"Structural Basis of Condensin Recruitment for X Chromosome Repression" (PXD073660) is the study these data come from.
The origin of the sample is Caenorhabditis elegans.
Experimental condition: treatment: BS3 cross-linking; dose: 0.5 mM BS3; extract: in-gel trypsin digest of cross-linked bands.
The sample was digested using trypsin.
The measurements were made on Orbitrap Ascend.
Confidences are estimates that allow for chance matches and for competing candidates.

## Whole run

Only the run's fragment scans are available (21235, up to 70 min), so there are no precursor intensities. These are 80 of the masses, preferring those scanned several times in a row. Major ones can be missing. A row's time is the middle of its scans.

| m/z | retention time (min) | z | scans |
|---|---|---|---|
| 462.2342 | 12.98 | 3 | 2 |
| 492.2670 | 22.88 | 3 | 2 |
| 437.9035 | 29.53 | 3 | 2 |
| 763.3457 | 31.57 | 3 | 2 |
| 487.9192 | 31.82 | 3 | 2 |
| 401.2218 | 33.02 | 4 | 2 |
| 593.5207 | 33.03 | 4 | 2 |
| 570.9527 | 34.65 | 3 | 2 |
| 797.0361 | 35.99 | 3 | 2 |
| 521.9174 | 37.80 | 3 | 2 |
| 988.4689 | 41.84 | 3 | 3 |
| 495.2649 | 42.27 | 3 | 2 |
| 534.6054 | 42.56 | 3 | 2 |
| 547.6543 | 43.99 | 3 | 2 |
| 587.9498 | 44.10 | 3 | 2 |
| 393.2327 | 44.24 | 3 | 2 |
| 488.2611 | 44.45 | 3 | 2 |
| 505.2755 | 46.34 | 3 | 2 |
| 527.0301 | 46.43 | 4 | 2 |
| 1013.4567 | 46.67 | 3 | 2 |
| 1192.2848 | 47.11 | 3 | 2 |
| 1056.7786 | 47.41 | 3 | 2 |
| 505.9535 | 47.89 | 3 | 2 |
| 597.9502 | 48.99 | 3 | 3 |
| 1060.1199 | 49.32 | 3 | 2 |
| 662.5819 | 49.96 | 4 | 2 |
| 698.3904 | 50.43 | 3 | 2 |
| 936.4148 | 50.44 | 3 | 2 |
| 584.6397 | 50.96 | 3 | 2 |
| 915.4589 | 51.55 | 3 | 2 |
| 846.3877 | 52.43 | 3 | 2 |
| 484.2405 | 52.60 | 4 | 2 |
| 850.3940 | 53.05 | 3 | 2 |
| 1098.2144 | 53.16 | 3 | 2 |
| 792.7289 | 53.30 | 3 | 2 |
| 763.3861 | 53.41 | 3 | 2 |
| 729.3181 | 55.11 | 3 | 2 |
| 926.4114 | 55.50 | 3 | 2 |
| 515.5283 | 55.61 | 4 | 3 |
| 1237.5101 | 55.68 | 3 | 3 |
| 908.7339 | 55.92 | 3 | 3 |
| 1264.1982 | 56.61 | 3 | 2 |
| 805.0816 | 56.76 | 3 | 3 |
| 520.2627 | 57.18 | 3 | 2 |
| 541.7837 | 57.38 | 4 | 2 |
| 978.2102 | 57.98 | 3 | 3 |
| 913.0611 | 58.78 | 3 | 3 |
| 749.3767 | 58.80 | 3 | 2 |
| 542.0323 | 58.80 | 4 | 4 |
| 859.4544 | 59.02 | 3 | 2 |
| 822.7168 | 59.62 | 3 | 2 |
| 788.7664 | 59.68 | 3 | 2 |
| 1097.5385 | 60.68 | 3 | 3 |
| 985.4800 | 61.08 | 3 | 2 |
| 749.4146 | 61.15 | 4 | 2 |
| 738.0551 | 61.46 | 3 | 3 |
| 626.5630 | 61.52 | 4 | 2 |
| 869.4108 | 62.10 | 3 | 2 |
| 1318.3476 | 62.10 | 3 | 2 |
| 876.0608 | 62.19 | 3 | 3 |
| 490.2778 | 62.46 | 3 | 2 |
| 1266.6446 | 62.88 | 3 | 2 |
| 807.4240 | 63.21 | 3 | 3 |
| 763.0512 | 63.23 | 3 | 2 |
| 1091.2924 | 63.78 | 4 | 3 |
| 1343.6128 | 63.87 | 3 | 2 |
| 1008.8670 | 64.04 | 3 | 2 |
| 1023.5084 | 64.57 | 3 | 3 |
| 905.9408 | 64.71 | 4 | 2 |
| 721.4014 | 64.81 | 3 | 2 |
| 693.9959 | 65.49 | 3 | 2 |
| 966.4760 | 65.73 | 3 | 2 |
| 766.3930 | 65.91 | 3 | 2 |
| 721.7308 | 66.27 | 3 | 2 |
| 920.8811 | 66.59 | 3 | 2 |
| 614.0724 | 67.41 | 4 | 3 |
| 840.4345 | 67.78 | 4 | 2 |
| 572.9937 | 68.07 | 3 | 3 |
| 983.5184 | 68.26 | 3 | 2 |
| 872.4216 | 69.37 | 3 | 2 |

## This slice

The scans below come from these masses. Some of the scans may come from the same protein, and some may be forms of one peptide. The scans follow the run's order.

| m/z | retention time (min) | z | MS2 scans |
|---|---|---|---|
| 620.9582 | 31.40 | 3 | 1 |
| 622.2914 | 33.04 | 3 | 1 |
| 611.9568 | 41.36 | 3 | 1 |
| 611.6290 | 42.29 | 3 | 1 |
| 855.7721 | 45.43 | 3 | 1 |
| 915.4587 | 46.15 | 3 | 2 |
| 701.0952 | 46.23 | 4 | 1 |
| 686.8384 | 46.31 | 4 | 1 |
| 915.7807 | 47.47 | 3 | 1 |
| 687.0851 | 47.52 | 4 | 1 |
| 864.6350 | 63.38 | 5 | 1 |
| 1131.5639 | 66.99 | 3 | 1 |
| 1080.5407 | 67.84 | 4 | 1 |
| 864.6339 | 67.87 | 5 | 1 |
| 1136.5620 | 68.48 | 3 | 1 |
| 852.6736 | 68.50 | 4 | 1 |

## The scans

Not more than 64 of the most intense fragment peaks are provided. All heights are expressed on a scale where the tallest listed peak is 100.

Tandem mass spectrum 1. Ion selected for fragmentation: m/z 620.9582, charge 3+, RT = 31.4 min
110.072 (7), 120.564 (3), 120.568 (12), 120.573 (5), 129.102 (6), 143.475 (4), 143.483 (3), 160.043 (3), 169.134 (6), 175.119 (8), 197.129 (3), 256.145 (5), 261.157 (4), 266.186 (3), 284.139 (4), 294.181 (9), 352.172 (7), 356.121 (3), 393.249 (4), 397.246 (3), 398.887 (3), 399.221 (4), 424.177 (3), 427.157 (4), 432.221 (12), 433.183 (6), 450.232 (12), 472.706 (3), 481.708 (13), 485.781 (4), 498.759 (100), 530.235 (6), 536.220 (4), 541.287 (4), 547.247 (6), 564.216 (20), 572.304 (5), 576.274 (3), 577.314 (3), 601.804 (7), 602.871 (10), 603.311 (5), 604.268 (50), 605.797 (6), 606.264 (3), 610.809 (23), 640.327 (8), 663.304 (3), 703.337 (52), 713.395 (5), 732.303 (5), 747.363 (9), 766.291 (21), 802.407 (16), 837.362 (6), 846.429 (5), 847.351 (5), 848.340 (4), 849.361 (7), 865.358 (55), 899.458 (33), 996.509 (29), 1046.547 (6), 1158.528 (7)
Call: [+27.9949]-NDNAHWVPPVVGDQER
ID confidence: 0.75
Source protein: Condensin complex subunit dpy-26 (dpy-26, G5EGE9), if the peptide is right
Labelled peaks: 110.07 (imm. H); 169.13 (internal VP-CO); 175.12 (y1); 197.13 (internal VP); 294.18 (internal VPP); 352.17 (y6++); 393.25 (internal VPPV); 424.18 (b7-H2O++); 432.22 (y3); 433.18 (b7++); 450.23 (y8++); 472.71 (b8-H2O++); 481.71 (b8++); 498.76 (y9++); 530.24 (b9++); 547.25 (y4); 604.27 (y5); 703.34 (y6); 766.29 (b6); 802.41 (y7); 837.36 (a7); 847.35 (b7-H2O); 865.36 (b7); 899.46 (y8); 996.51 (y9); 1158.53 (b10)

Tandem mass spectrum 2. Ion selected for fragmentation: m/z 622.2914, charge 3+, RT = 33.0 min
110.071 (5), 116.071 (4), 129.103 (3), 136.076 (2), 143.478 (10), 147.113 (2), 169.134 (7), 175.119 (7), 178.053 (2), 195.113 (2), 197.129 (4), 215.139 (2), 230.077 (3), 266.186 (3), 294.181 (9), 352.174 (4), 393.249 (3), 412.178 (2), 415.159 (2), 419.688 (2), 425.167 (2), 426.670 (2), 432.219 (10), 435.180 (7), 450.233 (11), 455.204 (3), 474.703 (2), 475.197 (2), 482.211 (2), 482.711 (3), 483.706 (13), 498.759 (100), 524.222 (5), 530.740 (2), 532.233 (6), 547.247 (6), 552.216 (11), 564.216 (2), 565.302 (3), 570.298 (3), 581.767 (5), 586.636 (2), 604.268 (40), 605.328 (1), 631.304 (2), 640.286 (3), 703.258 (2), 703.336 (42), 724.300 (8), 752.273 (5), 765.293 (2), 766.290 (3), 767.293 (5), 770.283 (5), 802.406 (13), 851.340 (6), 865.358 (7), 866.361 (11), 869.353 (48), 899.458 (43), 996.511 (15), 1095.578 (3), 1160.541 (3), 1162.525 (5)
Call: NDNAHW[+31.9898]VPPVVGDQER
ID confidence: 0.90
Source protein: Condensin complex subunit dpy-26 (dpy-26, G5EGE9)
Labelled peaks: 110.07 (imm. H); 169.13 (internal VP-CO); 175.12 (y1); 195.11 (internal PP); 197.13 (internal VP); 230.08 (b2); 294.18 (internal VPP); 352.17 (y6++); 393.25 (internal VPPV); 415.16 (b4); 426.67 (b7-NH3++); 432.22 (y3); 435.18 (b7++); 450.23 (y8++); 455.20 (internal HW[+31.9898]V); 474.70 (b8-H2O++); 475.20 (b8-NH3++); 483.71 (b8++); 498.76 (y9++); 524.22 (a5); 532.23 (b9++); 547.25 (y4); 552.22 (b5); 565.30 (internal PPVVGD); 581.77 (b10++); 604.27 (y5); 631.30 (b11++); 703.34 (y6); 752.27 (b6-H2O); 770.28 (b6); 802.41 (y7); 851.34 (b7-H2O); 869.35 (b7); 899.46 (y8); 996.51 (y9); 1095.58 (y10); 1162.53 (b10)

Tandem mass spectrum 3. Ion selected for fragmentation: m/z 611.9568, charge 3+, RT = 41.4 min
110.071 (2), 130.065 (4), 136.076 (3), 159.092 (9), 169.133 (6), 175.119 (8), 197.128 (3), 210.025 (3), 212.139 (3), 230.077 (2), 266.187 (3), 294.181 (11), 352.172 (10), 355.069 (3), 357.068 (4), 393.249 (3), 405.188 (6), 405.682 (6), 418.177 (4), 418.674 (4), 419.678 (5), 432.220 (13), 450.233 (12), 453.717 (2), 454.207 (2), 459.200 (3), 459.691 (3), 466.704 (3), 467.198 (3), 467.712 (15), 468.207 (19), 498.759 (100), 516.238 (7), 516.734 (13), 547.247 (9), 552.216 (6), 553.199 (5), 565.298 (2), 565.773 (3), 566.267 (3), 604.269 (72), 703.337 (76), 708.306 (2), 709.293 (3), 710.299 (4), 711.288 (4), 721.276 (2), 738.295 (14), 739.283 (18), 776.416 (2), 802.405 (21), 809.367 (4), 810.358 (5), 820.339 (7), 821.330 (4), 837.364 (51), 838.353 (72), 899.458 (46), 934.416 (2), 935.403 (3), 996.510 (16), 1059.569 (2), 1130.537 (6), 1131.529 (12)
Against scan 2, this peptide measures about 31.00 Da lighter. The peaks in common include scan 2's y5, y6, y6++, y7, y8, y8++, y9 and y9++. Moved by the same mass, divided by the ion's charge: scan 2's b6 to 739.28, b7 to 838.35, b7++ to 419.68, b8++ to 468.21, b9++ to 516.73.
Call: NDN[+0.9840]AHWVPPVVGDQER
ID confidence: 0.70
Other possibilities: N[+0.9840]DNAHWVPPVVGDQER [0.15]; NDNAHWVPPVVGDQER isolated at M+1 [0.10]
Source protein: Condensin complex subunit dpy-26 (dpy-26, G5EGE9)
Labelled peaks (best match): 110.07 (imm. H); 159.09 (imm. W); 169.13 (internal VP-CO); 175.12 (y1); 197.13 (internal VP); 230.08 (b2); 294.18 (internal VPP); 352.17 (y6++); 393.25 (internal VPPV); 419.68 (b7++); 432.22 (y3); 450.23 (y8++); 459.20 (b8-H2O++); 459.69 (b8-NH3++); 468.21 (b8++); 498.76 (y9++); 516.73 (b9++); 547.25 (y4); 553.20 (b5); 565.30 (internal PPVVGD); 566.27 (b10++); 604.27 (y5); 703.34 (y6); 711.29 (a6); 721.28 (b6-H2O); 739.28 (b6); 802.41 (y7); 810.36 (a7); 820.34 (b7-H2O); 838.35 (b7); 899.46 (y8); 935.40 (b8); 996.51 (y9); 1131.53 (b10)

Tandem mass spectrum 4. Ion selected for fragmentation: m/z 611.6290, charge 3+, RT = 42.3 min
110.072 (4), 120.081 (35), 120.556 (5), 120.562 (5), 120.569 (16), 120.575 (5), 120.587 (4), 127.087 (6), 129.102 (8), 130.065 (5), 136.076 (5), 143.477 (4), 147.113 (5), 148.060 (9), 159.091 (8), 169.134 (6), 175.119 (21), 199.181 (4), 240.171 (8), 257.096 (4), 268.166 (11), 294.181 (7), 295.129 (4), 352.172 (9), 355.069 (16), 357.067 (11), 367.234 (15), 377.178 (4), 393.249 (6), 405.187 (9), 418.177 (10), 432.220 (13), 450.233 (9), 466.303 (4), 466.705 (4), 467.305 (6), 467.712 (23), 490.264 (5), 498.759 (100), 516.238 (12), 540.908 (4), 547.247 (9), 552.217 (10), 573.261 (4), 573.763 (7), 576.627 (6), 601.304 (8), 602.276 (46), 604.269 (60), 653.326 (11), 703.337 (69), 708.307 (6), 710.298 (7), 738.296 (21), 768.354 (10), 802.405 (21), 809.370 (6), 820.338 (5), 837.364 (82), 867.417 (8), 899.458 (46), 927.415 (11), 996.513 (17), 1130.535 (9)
Relative to scan 2, the neutral mass is about 31.99 Da lighter. The peaks in common include that scan's y5, y6, y6++, y7, y8, y8++, y9 and y9++. Shifted by that mass, divided by the ion's charge: scan 2's b6 to 738.30, b7 to 837.36, b8++ to 467.71, b9++ to 516.24, b10 to 1130.54.
Call: NDNAHWVPPVVGDQER
ID confidence: 0.99
Source protein: Condensin complex subunit dpy-26 (dpy-26, G5EGE9)
Labelled peaks: 110.07 (imm. H); 159.09 (imm. W); 175.12 (y1); 294.18 (internal VPP); 352.17 (y6++); 393.25 (internal VPPV); 432.22 (y3); 450.23 (y8++); 467.71 (b8++); 498.76 (y9++); 516.24 (b9++); 547.25 (y4); 552.22 (b5); 604.27 (y5); 703.34 (y6); 710.30 (a6); 738.30 (b6); 802.41 (y7); 809.37 (a7); 820.34 (b7-NH3); 837.36 (b7); 899.46 (y8); 996.51 (y9); 1130.54 (b10)

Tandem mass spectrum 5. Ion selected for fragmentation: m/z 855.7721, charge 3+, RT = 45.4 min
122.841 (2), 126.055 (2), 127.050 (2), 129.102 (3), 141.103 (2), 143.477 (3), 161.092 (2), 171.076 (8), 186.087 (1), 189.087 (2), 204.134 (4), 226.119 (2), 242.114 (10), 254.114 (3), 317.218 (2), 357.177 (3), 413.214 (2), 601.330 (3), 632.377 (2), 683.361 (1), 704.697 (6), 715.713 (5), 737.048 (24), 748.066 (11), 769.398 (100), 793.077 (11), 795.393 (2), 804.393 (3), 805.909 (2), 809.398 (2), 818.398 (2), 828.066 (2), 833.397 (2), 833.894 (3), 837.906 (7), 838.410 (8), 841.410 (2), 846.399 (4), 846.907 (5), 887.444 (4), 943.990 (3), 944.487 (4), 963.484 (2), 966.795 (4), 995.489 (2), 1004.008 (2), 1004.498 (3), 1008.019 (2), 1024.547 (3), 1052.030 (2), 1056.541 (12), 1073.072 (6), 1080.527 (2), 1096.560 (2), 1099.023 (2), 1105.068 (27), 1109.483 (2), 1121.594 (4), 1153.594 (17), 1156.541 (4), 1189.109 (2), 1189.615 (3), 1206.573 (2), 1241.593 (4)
Call: TSAPPPQLVGPSAEM[+15.9949]REEIQNIGK
ID confidence: 0.98
Source protein: Condensin complex subunit dpy-26 (dpy-26, G5EGE9)
Labelled peaks: 129.10 (y1-H2O); 161.09 (a2); 171.08 (b2-H2O); 189.09 (b2); 204.13 (y2); 242.11 (b3-H2O); 317.22 (y3); 357.18 (b4); 413.21 (internal QNIG); 632.38 (internal PPPQLV); 769.40 (y21+++); 793.08 (y22+++); 805.91 (y15-CH4SO++); 809.40 (y14++); 837.91 (y15++); 838.41 (y15++ 13C); 887.44 (y16++); 943.99 (y17++); 944.49 (y17++ 13C); 995.49 (b19-NH3++); 1008.02 (y18++); 1024.55 (y19-CH4SO++); 1056.54 (y19++); 1073.07 (y20-CH4SO++); 1096.56 (y20-NH3++); 1105.07 (y20++); 1121.59 (y21-CH4SO++); 1153.59 (y21++); 1189.11 (y22++); 1189.62 (y22++ 13C)

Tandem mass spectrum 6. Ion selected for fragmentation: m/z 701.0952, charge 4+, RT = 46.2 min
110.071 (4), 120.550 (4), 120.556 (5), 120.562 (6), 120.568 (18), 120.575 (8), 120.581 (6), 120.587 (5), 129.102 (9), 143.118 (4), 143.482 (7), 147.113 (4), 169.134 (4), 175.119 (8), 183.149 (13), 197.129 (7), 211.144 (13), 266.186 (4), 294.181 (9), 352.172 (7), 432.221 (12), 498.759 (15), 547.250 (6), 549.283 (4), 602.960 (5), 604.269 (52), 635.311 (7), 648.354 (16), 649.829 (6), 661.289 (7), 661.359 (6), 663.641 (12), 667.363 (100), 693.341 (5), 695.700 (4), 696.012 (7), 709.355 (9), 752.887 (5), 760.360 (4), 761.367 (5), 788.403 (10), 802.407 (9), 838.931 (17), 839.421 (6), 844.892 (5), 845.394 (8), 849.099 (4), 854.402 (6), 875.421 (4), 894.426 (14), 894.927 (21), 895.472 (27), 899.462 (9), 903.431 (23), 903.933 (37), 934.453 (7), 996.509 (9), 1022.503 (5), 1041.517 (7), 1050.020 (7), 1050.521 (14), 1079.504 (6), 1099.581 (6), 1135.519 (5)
Call: EEIQNIGKNDNAH[+57.0215]WVPPVVGDQER
ID confidence: 0.15
Other possibilities: EEIQNIGK[+57.0215]NDNAHWVPPVVGDQER [0.15]; EEIQNIGKND[+57.0215]NAHWVPPVVGDQER [0.05]
These differ only in where the modification sits.
Source protein: Condensin complex subunit dpy-26 (dpy-26, G5EGE9), if the peptide is right
Labelled peaks (best match): 110.07 (imm. H); 175.12 (y1); 294.18 (internal VPP); 352.17 (y6++); 432.22 (y3); 498.76 (y9++); 547.25 (y4); 604.27 (y5); 709.36 (b6-H2O); 802.41 (y7); 844.89 (b14-H2O++); 845.39 (b14-H2O++ 13C); 894.43 (b15-H2O++); 894.93 (b15-NH3++); 899.46 (y8); 903.43 (b15++); 903.93 (b15++ 13C); 934.45 (p+++); 996.51 (y9); 1050.02 (b18++); 1050.52 (b18++ 13C)

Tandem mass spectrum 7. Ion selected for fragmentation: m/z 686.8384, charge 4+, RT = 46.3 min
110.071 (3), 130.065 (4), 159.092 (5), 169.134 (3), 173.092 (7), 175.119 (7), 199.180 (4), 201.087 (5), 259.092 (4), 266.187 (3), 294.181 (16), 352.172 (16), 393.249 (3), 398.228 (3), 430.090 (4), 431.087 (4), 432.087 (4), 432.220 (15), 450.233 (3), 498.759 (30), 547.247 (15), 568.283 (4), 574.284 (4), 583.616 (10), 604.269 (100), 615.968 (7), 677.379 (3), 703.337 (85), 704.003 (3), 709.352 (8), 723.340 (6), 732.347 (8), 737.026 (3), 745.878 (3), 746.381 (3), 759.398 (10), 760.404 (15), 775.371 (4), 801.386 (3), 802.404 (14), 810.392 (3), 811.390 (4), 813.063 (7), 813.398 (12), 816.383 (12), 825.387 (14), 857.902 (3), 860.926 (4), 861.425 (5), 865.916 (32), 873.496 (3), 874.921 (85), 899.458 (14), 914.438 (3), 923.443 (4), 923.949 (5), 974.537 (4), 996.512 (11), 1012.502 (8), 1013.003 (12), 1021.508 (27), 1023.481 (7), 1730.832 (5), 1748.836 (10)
Compared with scan 4, this peptide measures about 911.46 Da heavier. Recurring here: scan 4's y5, y6, y6++, y7, y8, y8++, y9 and y9++. Shifted by that mass, divided by the ion's charge: scan 4's b7 to 1748.84 (b15 here), b8++ to 923.44 (b16++ here).
Call: EEIQNIGKNDNAHWVPPVVGDQER
ID confidence: 0.90
Source protein: Condensin complex subunit dpy-26 (dpy-26, G5EGE9)
Labelled peaks: 110.07 (imm. H); 159.09 (imm. W); 175.12 (y1); 259.09 (b2); 294.18 (internal VPP); 352.17 (y6++); 393.25 (internal VPPV); 432.22 (y3); 450.23 (y8++); 498.76 (y9++); 547.25 (y4); 583.62 (b15+++); 604.27 (y5); 615.97 (b16+++); 703.34 (y6); 709.35 (b6-H2O); 723.34 (b13-H2O++); 732.35 (b13++); 802.40 (y7); 816.38 (b14-H2O++); 825.39 (b14++); 865.92 (b15-H2O++); 874.92 (b15++); 899.46 (y8); 914.44 (b16-H2O++); 923.44 (b16++); 923.95 (b16++ 13C); 996.51 (y9); 1012.50 (b18-H2O++); 1013.00 (b18-NH3++); 1021.51 (b18++); 1730.83 (b15-H2O); 1748.84 (b15)

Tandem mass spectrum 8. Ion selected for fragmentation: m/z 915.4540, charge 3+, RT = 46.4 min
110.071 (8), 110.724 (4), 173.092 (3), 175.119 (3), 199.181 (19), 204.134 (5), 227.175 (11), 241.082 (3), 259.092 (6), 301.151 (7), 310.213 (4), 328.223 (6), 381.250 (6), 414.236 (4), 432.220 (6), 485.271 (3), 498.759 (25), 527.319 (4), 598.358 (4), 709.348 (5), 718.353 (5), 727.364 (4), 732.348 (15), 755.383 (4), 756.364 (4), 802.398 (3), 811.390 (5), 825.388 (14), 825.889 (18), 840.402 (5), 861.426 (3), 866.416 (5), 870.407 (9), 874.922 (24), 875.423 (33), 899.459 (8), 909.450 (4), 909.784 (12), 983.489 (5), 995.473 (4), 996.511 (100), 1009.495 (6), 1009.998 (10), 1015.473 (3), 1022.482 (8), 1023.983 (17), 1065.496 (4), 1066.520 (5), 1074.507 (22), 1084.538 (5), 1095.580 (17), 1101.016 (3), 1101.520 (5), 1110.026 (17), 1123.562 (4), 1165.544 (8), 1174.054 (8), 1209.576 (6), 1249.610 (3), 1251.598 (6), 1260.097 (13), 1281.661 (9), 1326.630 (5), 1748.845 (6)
The same neutral mass as scan 7, in a different charge state and at about the same time. The peaks in common include that scan's b15, b15++, y1, y3, y7, y8, y9 and y9++.
Call: EEIQNIGKNDNAHWVPPVVGDQER
ID confidence: 0.90
Source protein: Condensin complex subunit dpy-26 (dpy-26, G5EGE9)
Labelled peaks: 110.07 (imm. H); 175.12 (y1); 241.08 (b2-H2O); 259.09 (b2); 432.22 (y3); 498.76 (y9++); 709.35 (b6-H2O); 727.36 (b6); 732.35 (b13++); 802.40 (y7); 825.39 (b14++); 825.89 (b14++ 13C); 866.42 (b15-NH3++); 874.92 (b15++); 875.42 (b15++ 13C); 899.46 (y8); 909.45 (p-H2O+++); 909.78 (p-NH3+++); 996.51 (y9); 1009.50 (y18++); 1010.00 (y18++ 13C); 1095.58 (y10); 1281.66 (y11); 1326.63 (b12); 1748.85 (b15)

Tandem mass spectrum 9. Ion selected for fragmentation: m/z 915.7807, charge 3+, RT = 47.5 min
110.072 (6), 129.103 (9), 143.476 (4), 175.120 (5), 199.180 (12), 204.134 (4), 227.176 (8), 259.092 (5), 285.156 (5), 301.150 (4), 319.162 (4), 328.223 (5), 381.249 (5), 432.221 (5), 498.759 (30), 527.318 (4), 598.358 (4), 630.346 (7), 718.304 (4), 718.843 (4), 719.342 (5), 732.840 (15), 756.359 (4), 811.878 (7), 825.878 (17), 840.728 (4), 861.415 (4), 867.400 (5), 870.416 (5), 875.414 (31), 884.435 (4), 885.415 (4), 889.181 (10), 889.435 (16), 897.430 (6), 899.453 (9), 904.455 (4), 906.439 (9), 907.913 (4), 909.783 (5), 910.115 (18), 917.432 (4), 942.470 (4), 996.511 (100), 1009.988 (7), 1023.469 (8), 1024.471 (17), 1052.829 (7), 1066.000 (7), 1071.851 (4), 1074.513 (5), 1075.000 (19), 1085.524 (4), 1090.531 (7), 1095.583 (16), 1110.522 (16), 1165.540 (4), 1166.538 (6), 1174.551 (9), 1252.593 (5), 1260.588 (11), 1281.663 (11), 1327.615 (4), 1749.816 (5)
Call: EEIQNIGKNDN[+0.9840]AHWVPPVVGDQER
ID confidence: 0.45
Other possibilities: EEIQNIGKN[+0.9840]DNAHWVPPVVGDQER [0.40]
These differ only in where the modification sits.
Source protein: Condensin complex subunit dpy-26 (dpy-26, G5EGE9)
Labelled peaks (best match): 110.07 (imm. H); 175.12 (y1); 259.09 (b2); 285.16 (internal NIG); 432.22 (y3); 498.76 (y9++); 732.84 (b13++); 825.88 (b14++); 875.41 (b15++); 899.45 (y8); 909.78 (p-H2O+++); 917.43 (y16++); 996.51 (y9); 1009.99 (y18++); 1095.58 (y10); 1281.66 (y11); 1327.62 (b12); 1749.82 (b15)

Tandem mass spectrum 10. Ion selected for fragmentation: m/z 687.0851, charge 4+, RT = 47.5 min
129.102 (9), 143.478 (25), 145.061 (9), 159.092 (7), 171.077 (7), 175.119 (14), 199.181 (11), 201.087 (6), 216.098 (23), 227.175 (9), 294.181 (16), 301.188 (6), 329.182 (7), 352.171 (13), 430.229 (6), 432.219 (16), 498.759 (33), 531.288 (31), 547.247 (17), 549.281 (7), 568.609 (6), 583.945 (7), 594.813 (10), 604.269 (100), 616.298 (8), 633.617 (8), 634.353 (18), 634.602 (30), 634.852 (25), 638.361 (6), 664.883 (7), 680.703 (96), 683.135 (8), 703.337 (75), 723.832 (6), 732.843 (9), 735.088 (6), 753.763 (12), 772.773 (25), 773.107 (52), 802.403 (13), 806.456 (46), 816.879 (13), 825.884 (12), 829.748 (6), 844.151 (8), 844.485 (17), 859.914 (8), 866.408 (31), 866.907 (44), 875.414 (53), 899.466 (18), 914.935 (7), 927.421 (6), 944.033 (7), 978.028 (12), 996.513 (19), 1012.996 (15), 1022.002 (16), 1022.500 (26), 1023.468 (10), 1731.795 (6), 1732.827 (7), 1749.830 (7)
Call: EEIQN[+0.9840]IGKNDNAHWVPPVVGDQER
ID confidence: 0.40
Other possibilities: EEIQNIGKN[+0.9840]DNAHWVPPVVGDQER [0.35]; EEIQ[+0.9840]NIGKNDNAHWVPPVVGDQER [0.20]
These differ only in where the modification sits.
Source protein: Condensin complex subunit dpy-26 (dpy-26, G5EGE9)
Labelled peaks (best match): 159.09 (imm. W); 175.12 (y1); 294.18 (internal VPP); 352.17 (y6++); 432.22 (y3); 498.76 (y9++); 547.25 (y4); 583.95 (b15+++); 604.27 (y5); 616.30 (b16+++); 703.34 (y6); 723.83 (b13-H2O++); 732.84 (b13++); 802.40 (y7); 816.88 (b14-H2O++); 825.88 (b14++); 829.75 (y22+++); 859.91 (y15++); 866.41 (b15-H2O++); 866.91 (b15-NH3++); 875.41 (b15++); 899.47 (y8); 914.94 (b16-H2O++); 996.51 (y9); 1013.00 (b18-H2O++); 1022.00 (b18++); 1022.50 (b18++ 13C); 1731.80 (b15-H2O); 1749.83 (b15)

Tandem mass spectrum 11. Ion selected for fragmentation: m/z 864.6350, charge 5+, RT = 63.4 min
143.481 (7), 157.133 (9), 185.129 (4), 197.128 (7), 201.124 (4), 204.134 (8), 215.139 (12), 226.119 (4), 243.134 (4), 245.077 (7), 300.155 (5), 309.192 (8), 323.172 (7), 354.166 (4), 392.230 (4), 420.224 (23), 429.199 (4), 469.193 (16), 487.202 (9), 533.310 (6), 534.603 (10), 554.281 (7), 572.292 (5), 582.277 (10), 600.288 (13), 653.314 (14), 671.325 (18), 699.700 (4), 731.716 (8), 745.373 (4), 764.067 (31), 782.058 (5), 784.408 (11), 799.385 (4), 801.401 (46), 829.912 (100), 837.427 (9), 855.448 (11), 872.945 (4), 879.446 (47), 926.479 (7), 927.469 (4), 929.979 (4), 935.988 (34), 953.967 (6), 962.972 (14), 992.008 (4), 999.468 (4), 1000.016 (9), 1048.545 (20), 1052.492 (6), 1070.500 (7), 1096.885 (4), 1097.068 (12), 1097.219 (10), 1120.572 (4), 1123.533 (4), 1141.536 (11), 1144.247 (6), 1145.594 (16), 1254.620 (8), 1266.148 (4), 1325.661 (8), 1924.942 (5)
Call: unidentified

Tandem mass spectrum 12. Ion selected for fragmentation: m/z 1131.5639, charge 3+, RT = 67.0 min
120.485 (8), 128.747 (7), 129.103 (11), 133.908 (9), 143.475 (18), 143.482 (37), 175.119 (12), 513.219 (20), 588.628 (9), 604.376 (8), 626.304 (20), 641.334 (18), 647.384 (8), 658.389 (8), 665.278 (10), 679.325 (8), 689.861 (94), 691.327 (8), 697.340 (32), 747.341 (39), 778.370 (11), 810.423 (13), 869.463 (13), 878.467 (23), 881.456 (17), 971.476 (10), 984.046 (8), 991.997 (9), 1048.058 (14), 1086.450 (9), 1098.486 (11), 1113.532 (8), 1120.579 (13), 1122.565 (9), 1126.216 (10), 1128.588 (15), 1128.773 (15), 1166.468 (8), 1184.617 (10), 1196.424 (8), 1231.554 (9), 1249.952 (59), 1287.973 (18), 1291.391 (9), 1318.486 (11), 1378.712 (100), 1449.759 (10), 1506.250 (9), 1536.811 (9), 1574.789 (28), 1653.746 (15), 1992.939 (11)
Call: [+26.0157]-ELEDIALAADEVAELM[+15.9949]TSAPPPQLVGPSAEMR
ID confidence: 0.35
Source protein: Condensin complex subunit dpy-26 (dpy-26, G5EGE9), if the peptide is right
Labelled peaks: 175.12 (y1); 513.22 (b4); 626.30 (b5); 641.33 (y12++); 679.33 (b6-H2O); 689.86 (y13++); 697.34 (b6); 747.34 (y7); 810.42 (b7); 881.46 (b8); 1184.62 (y11); 1378.71 (y13); 1449.76 (y14)

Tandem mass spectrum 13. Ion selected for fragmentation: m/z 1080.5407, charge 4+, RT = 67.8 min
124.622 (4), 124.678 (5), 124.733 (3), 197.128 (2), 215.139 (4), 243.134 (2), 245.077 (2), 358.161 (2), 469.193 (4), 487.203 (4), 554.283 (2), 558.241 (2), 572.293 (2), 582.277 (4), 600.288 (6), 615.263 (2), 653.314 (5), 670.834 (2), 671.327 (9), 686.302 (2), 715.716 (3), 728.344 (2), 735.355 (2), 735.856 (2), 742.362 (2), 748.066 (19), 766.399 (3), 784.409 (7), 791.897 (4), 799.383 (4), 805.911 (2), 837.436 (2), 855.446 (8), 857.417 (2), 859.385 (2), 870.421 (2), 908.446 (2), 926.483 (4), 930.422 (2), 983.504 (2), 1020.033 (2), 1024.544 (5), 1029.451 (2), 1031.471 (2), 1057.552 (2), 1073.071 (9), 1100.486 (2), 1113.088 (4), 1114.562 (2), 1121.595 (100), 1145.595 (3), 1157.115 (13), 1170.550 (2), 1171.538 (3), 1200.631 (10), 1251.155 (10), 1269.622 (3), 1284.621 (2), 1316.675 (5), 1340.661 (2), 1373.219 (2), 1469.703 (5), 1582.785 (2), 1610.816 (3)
Call: no reliable match

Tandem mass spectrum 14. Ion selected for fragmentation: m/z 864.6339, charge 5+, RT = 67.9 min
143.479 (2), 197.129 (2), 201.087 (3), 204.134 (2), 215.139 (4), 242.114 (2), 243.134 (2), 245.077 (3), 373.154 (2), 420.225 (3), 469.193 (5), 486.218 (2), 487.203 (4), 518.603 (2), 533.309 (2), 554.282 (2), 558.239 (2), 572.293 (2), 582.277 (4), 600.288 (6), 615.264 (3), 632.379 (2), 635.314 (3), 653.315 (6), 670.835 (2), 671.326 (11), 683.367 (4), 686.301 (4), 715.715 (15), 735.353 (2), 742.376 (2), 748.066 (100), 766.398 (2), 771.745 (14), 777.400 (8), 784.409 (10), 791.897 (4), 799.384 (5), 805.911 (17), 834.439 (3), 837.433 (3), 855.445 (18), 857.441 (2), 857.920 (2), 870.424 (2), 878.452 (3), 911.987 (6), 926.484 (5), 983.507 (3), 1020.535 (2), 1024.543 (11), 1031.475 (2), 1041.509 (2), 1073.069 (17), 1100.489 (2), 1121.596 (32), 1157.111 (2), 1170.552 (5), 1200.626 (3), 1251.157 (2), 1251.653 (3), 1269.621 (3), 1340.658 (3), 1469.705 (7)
Call: no reliable match

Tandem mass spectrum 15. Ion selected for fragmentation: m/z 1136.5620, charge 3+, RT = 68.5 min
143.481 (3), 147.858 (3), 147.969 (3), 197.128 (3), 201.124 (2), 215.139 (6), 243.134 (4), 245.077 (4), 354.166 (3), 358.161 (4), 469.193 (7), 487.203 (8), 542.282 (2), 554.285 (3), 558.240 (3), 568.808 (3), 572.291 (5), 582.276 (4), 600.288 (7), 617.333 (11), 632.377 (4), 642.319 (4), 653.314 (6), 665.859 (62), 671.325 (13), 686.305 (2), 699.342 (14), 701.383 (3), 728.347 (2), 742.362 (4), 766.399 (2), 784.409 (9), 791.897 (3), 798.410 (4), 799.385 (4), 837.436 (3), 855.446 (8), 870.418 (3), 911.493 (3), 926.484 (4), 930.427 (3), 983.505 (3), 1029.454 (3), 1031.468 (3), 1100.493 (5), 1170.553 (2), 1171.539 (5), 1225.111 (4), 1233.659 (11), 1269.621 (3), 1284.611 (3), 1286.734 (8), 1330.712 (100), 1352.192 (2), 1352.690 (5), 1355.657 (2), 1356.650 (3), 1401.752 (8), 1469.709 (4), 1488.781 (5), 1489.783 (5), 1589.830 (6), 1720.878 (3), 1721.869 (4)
Call: unknown

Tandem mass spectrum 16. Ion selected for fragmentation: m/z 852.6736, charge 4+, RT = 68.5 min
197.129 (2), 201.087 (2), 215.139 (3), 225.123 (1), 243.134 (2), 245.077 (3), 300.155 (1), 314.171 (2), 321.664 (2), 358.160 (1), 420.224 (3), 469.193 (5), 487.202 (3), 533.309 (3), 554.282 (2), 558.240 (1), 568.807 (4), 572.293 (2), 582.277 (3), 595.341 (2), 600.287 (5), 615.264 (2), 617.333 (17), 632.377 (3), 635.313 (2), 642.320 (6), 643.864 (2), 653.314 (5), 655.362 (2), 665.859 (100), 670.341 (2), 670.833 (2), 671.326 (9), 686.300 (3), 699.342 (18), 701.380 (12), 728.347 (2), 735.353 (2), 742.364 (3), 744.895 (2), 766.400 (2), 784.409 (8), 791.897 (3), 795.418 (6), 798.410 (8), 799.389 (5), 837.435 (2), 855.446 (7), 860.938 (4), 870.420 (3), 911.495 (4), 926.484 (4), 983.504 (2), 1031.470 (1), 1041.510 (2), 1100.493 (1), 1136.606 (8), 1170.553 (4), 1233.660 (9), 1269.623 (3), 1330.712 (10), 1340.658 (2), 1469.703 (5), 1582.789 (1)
Call: none found

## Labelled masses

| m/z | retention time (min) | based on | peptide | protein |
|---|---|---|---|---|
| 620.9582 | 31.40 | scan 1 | [+27.9949]-NDNAHWVPPVVGDQER (uncertain) | dpy-26, if the peptide is right |
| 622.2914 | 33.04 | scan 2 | NDNAHW[+31.9898]VPPVVGDQER | dpy-26 |
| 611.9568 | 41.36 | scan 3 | NDN[+0.9840]AHWVPPVVGDQER (modification uncertain) | dpy-26 |
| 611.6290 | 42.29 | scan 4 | NDNAHWVPPVVGDQER | dpy-26 |
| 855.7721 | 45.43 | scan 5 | TSAPPPQLVGPSAEM[+15.9949]REEIQNIGK | dpy-26 |
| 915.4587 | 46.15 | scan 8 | EEIQNIGKNDNAHWVPPVVGDQER | dpy-26 |
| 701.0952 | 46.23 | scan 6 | EEIQNIGKNDNAH[+57.0215]WVPPVVGDQER (only a guess) | dpy-26, if the peptide is right |
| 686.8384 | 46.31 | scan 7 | EEIQNIGKNDNAHWVPPVVGDQER | dpy-26 |
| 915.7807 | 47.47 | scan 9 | EEIQNIGKNDN[+0.9840]AHWVPPVVGDQER (site uncertain) | dpy-26 |
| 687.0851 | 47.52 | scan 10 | EEIQN[+0.9840]IGKNDNAHWVPPVVGDQER (site uncertain) | dpy-26 |
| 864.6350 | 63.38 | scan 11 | no label | - |
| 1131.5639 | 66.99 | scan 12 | [+26.0157]-ELEDIALAADEVAELM[+15.9949]TSAPPPQLVGPSAEMR (only a guess) | dpy-26, if the peptide is right |
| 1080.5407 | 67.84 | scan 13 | no label | - |
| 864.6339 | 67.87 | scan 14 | no label | - |
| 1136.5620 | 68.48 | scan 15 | no label | - |
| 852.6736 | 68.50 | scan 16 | no label | - |

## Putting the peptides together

- Scans 2, 3, 4, 5, 7, 8, 9 and 10: 3 peptides of Condensin complex subunit dpy-26 (dpy-26, G5EGE9). These scans cover residues 726-765 of its 1263 residues. Scans 1, 6 and 12 may belong here too.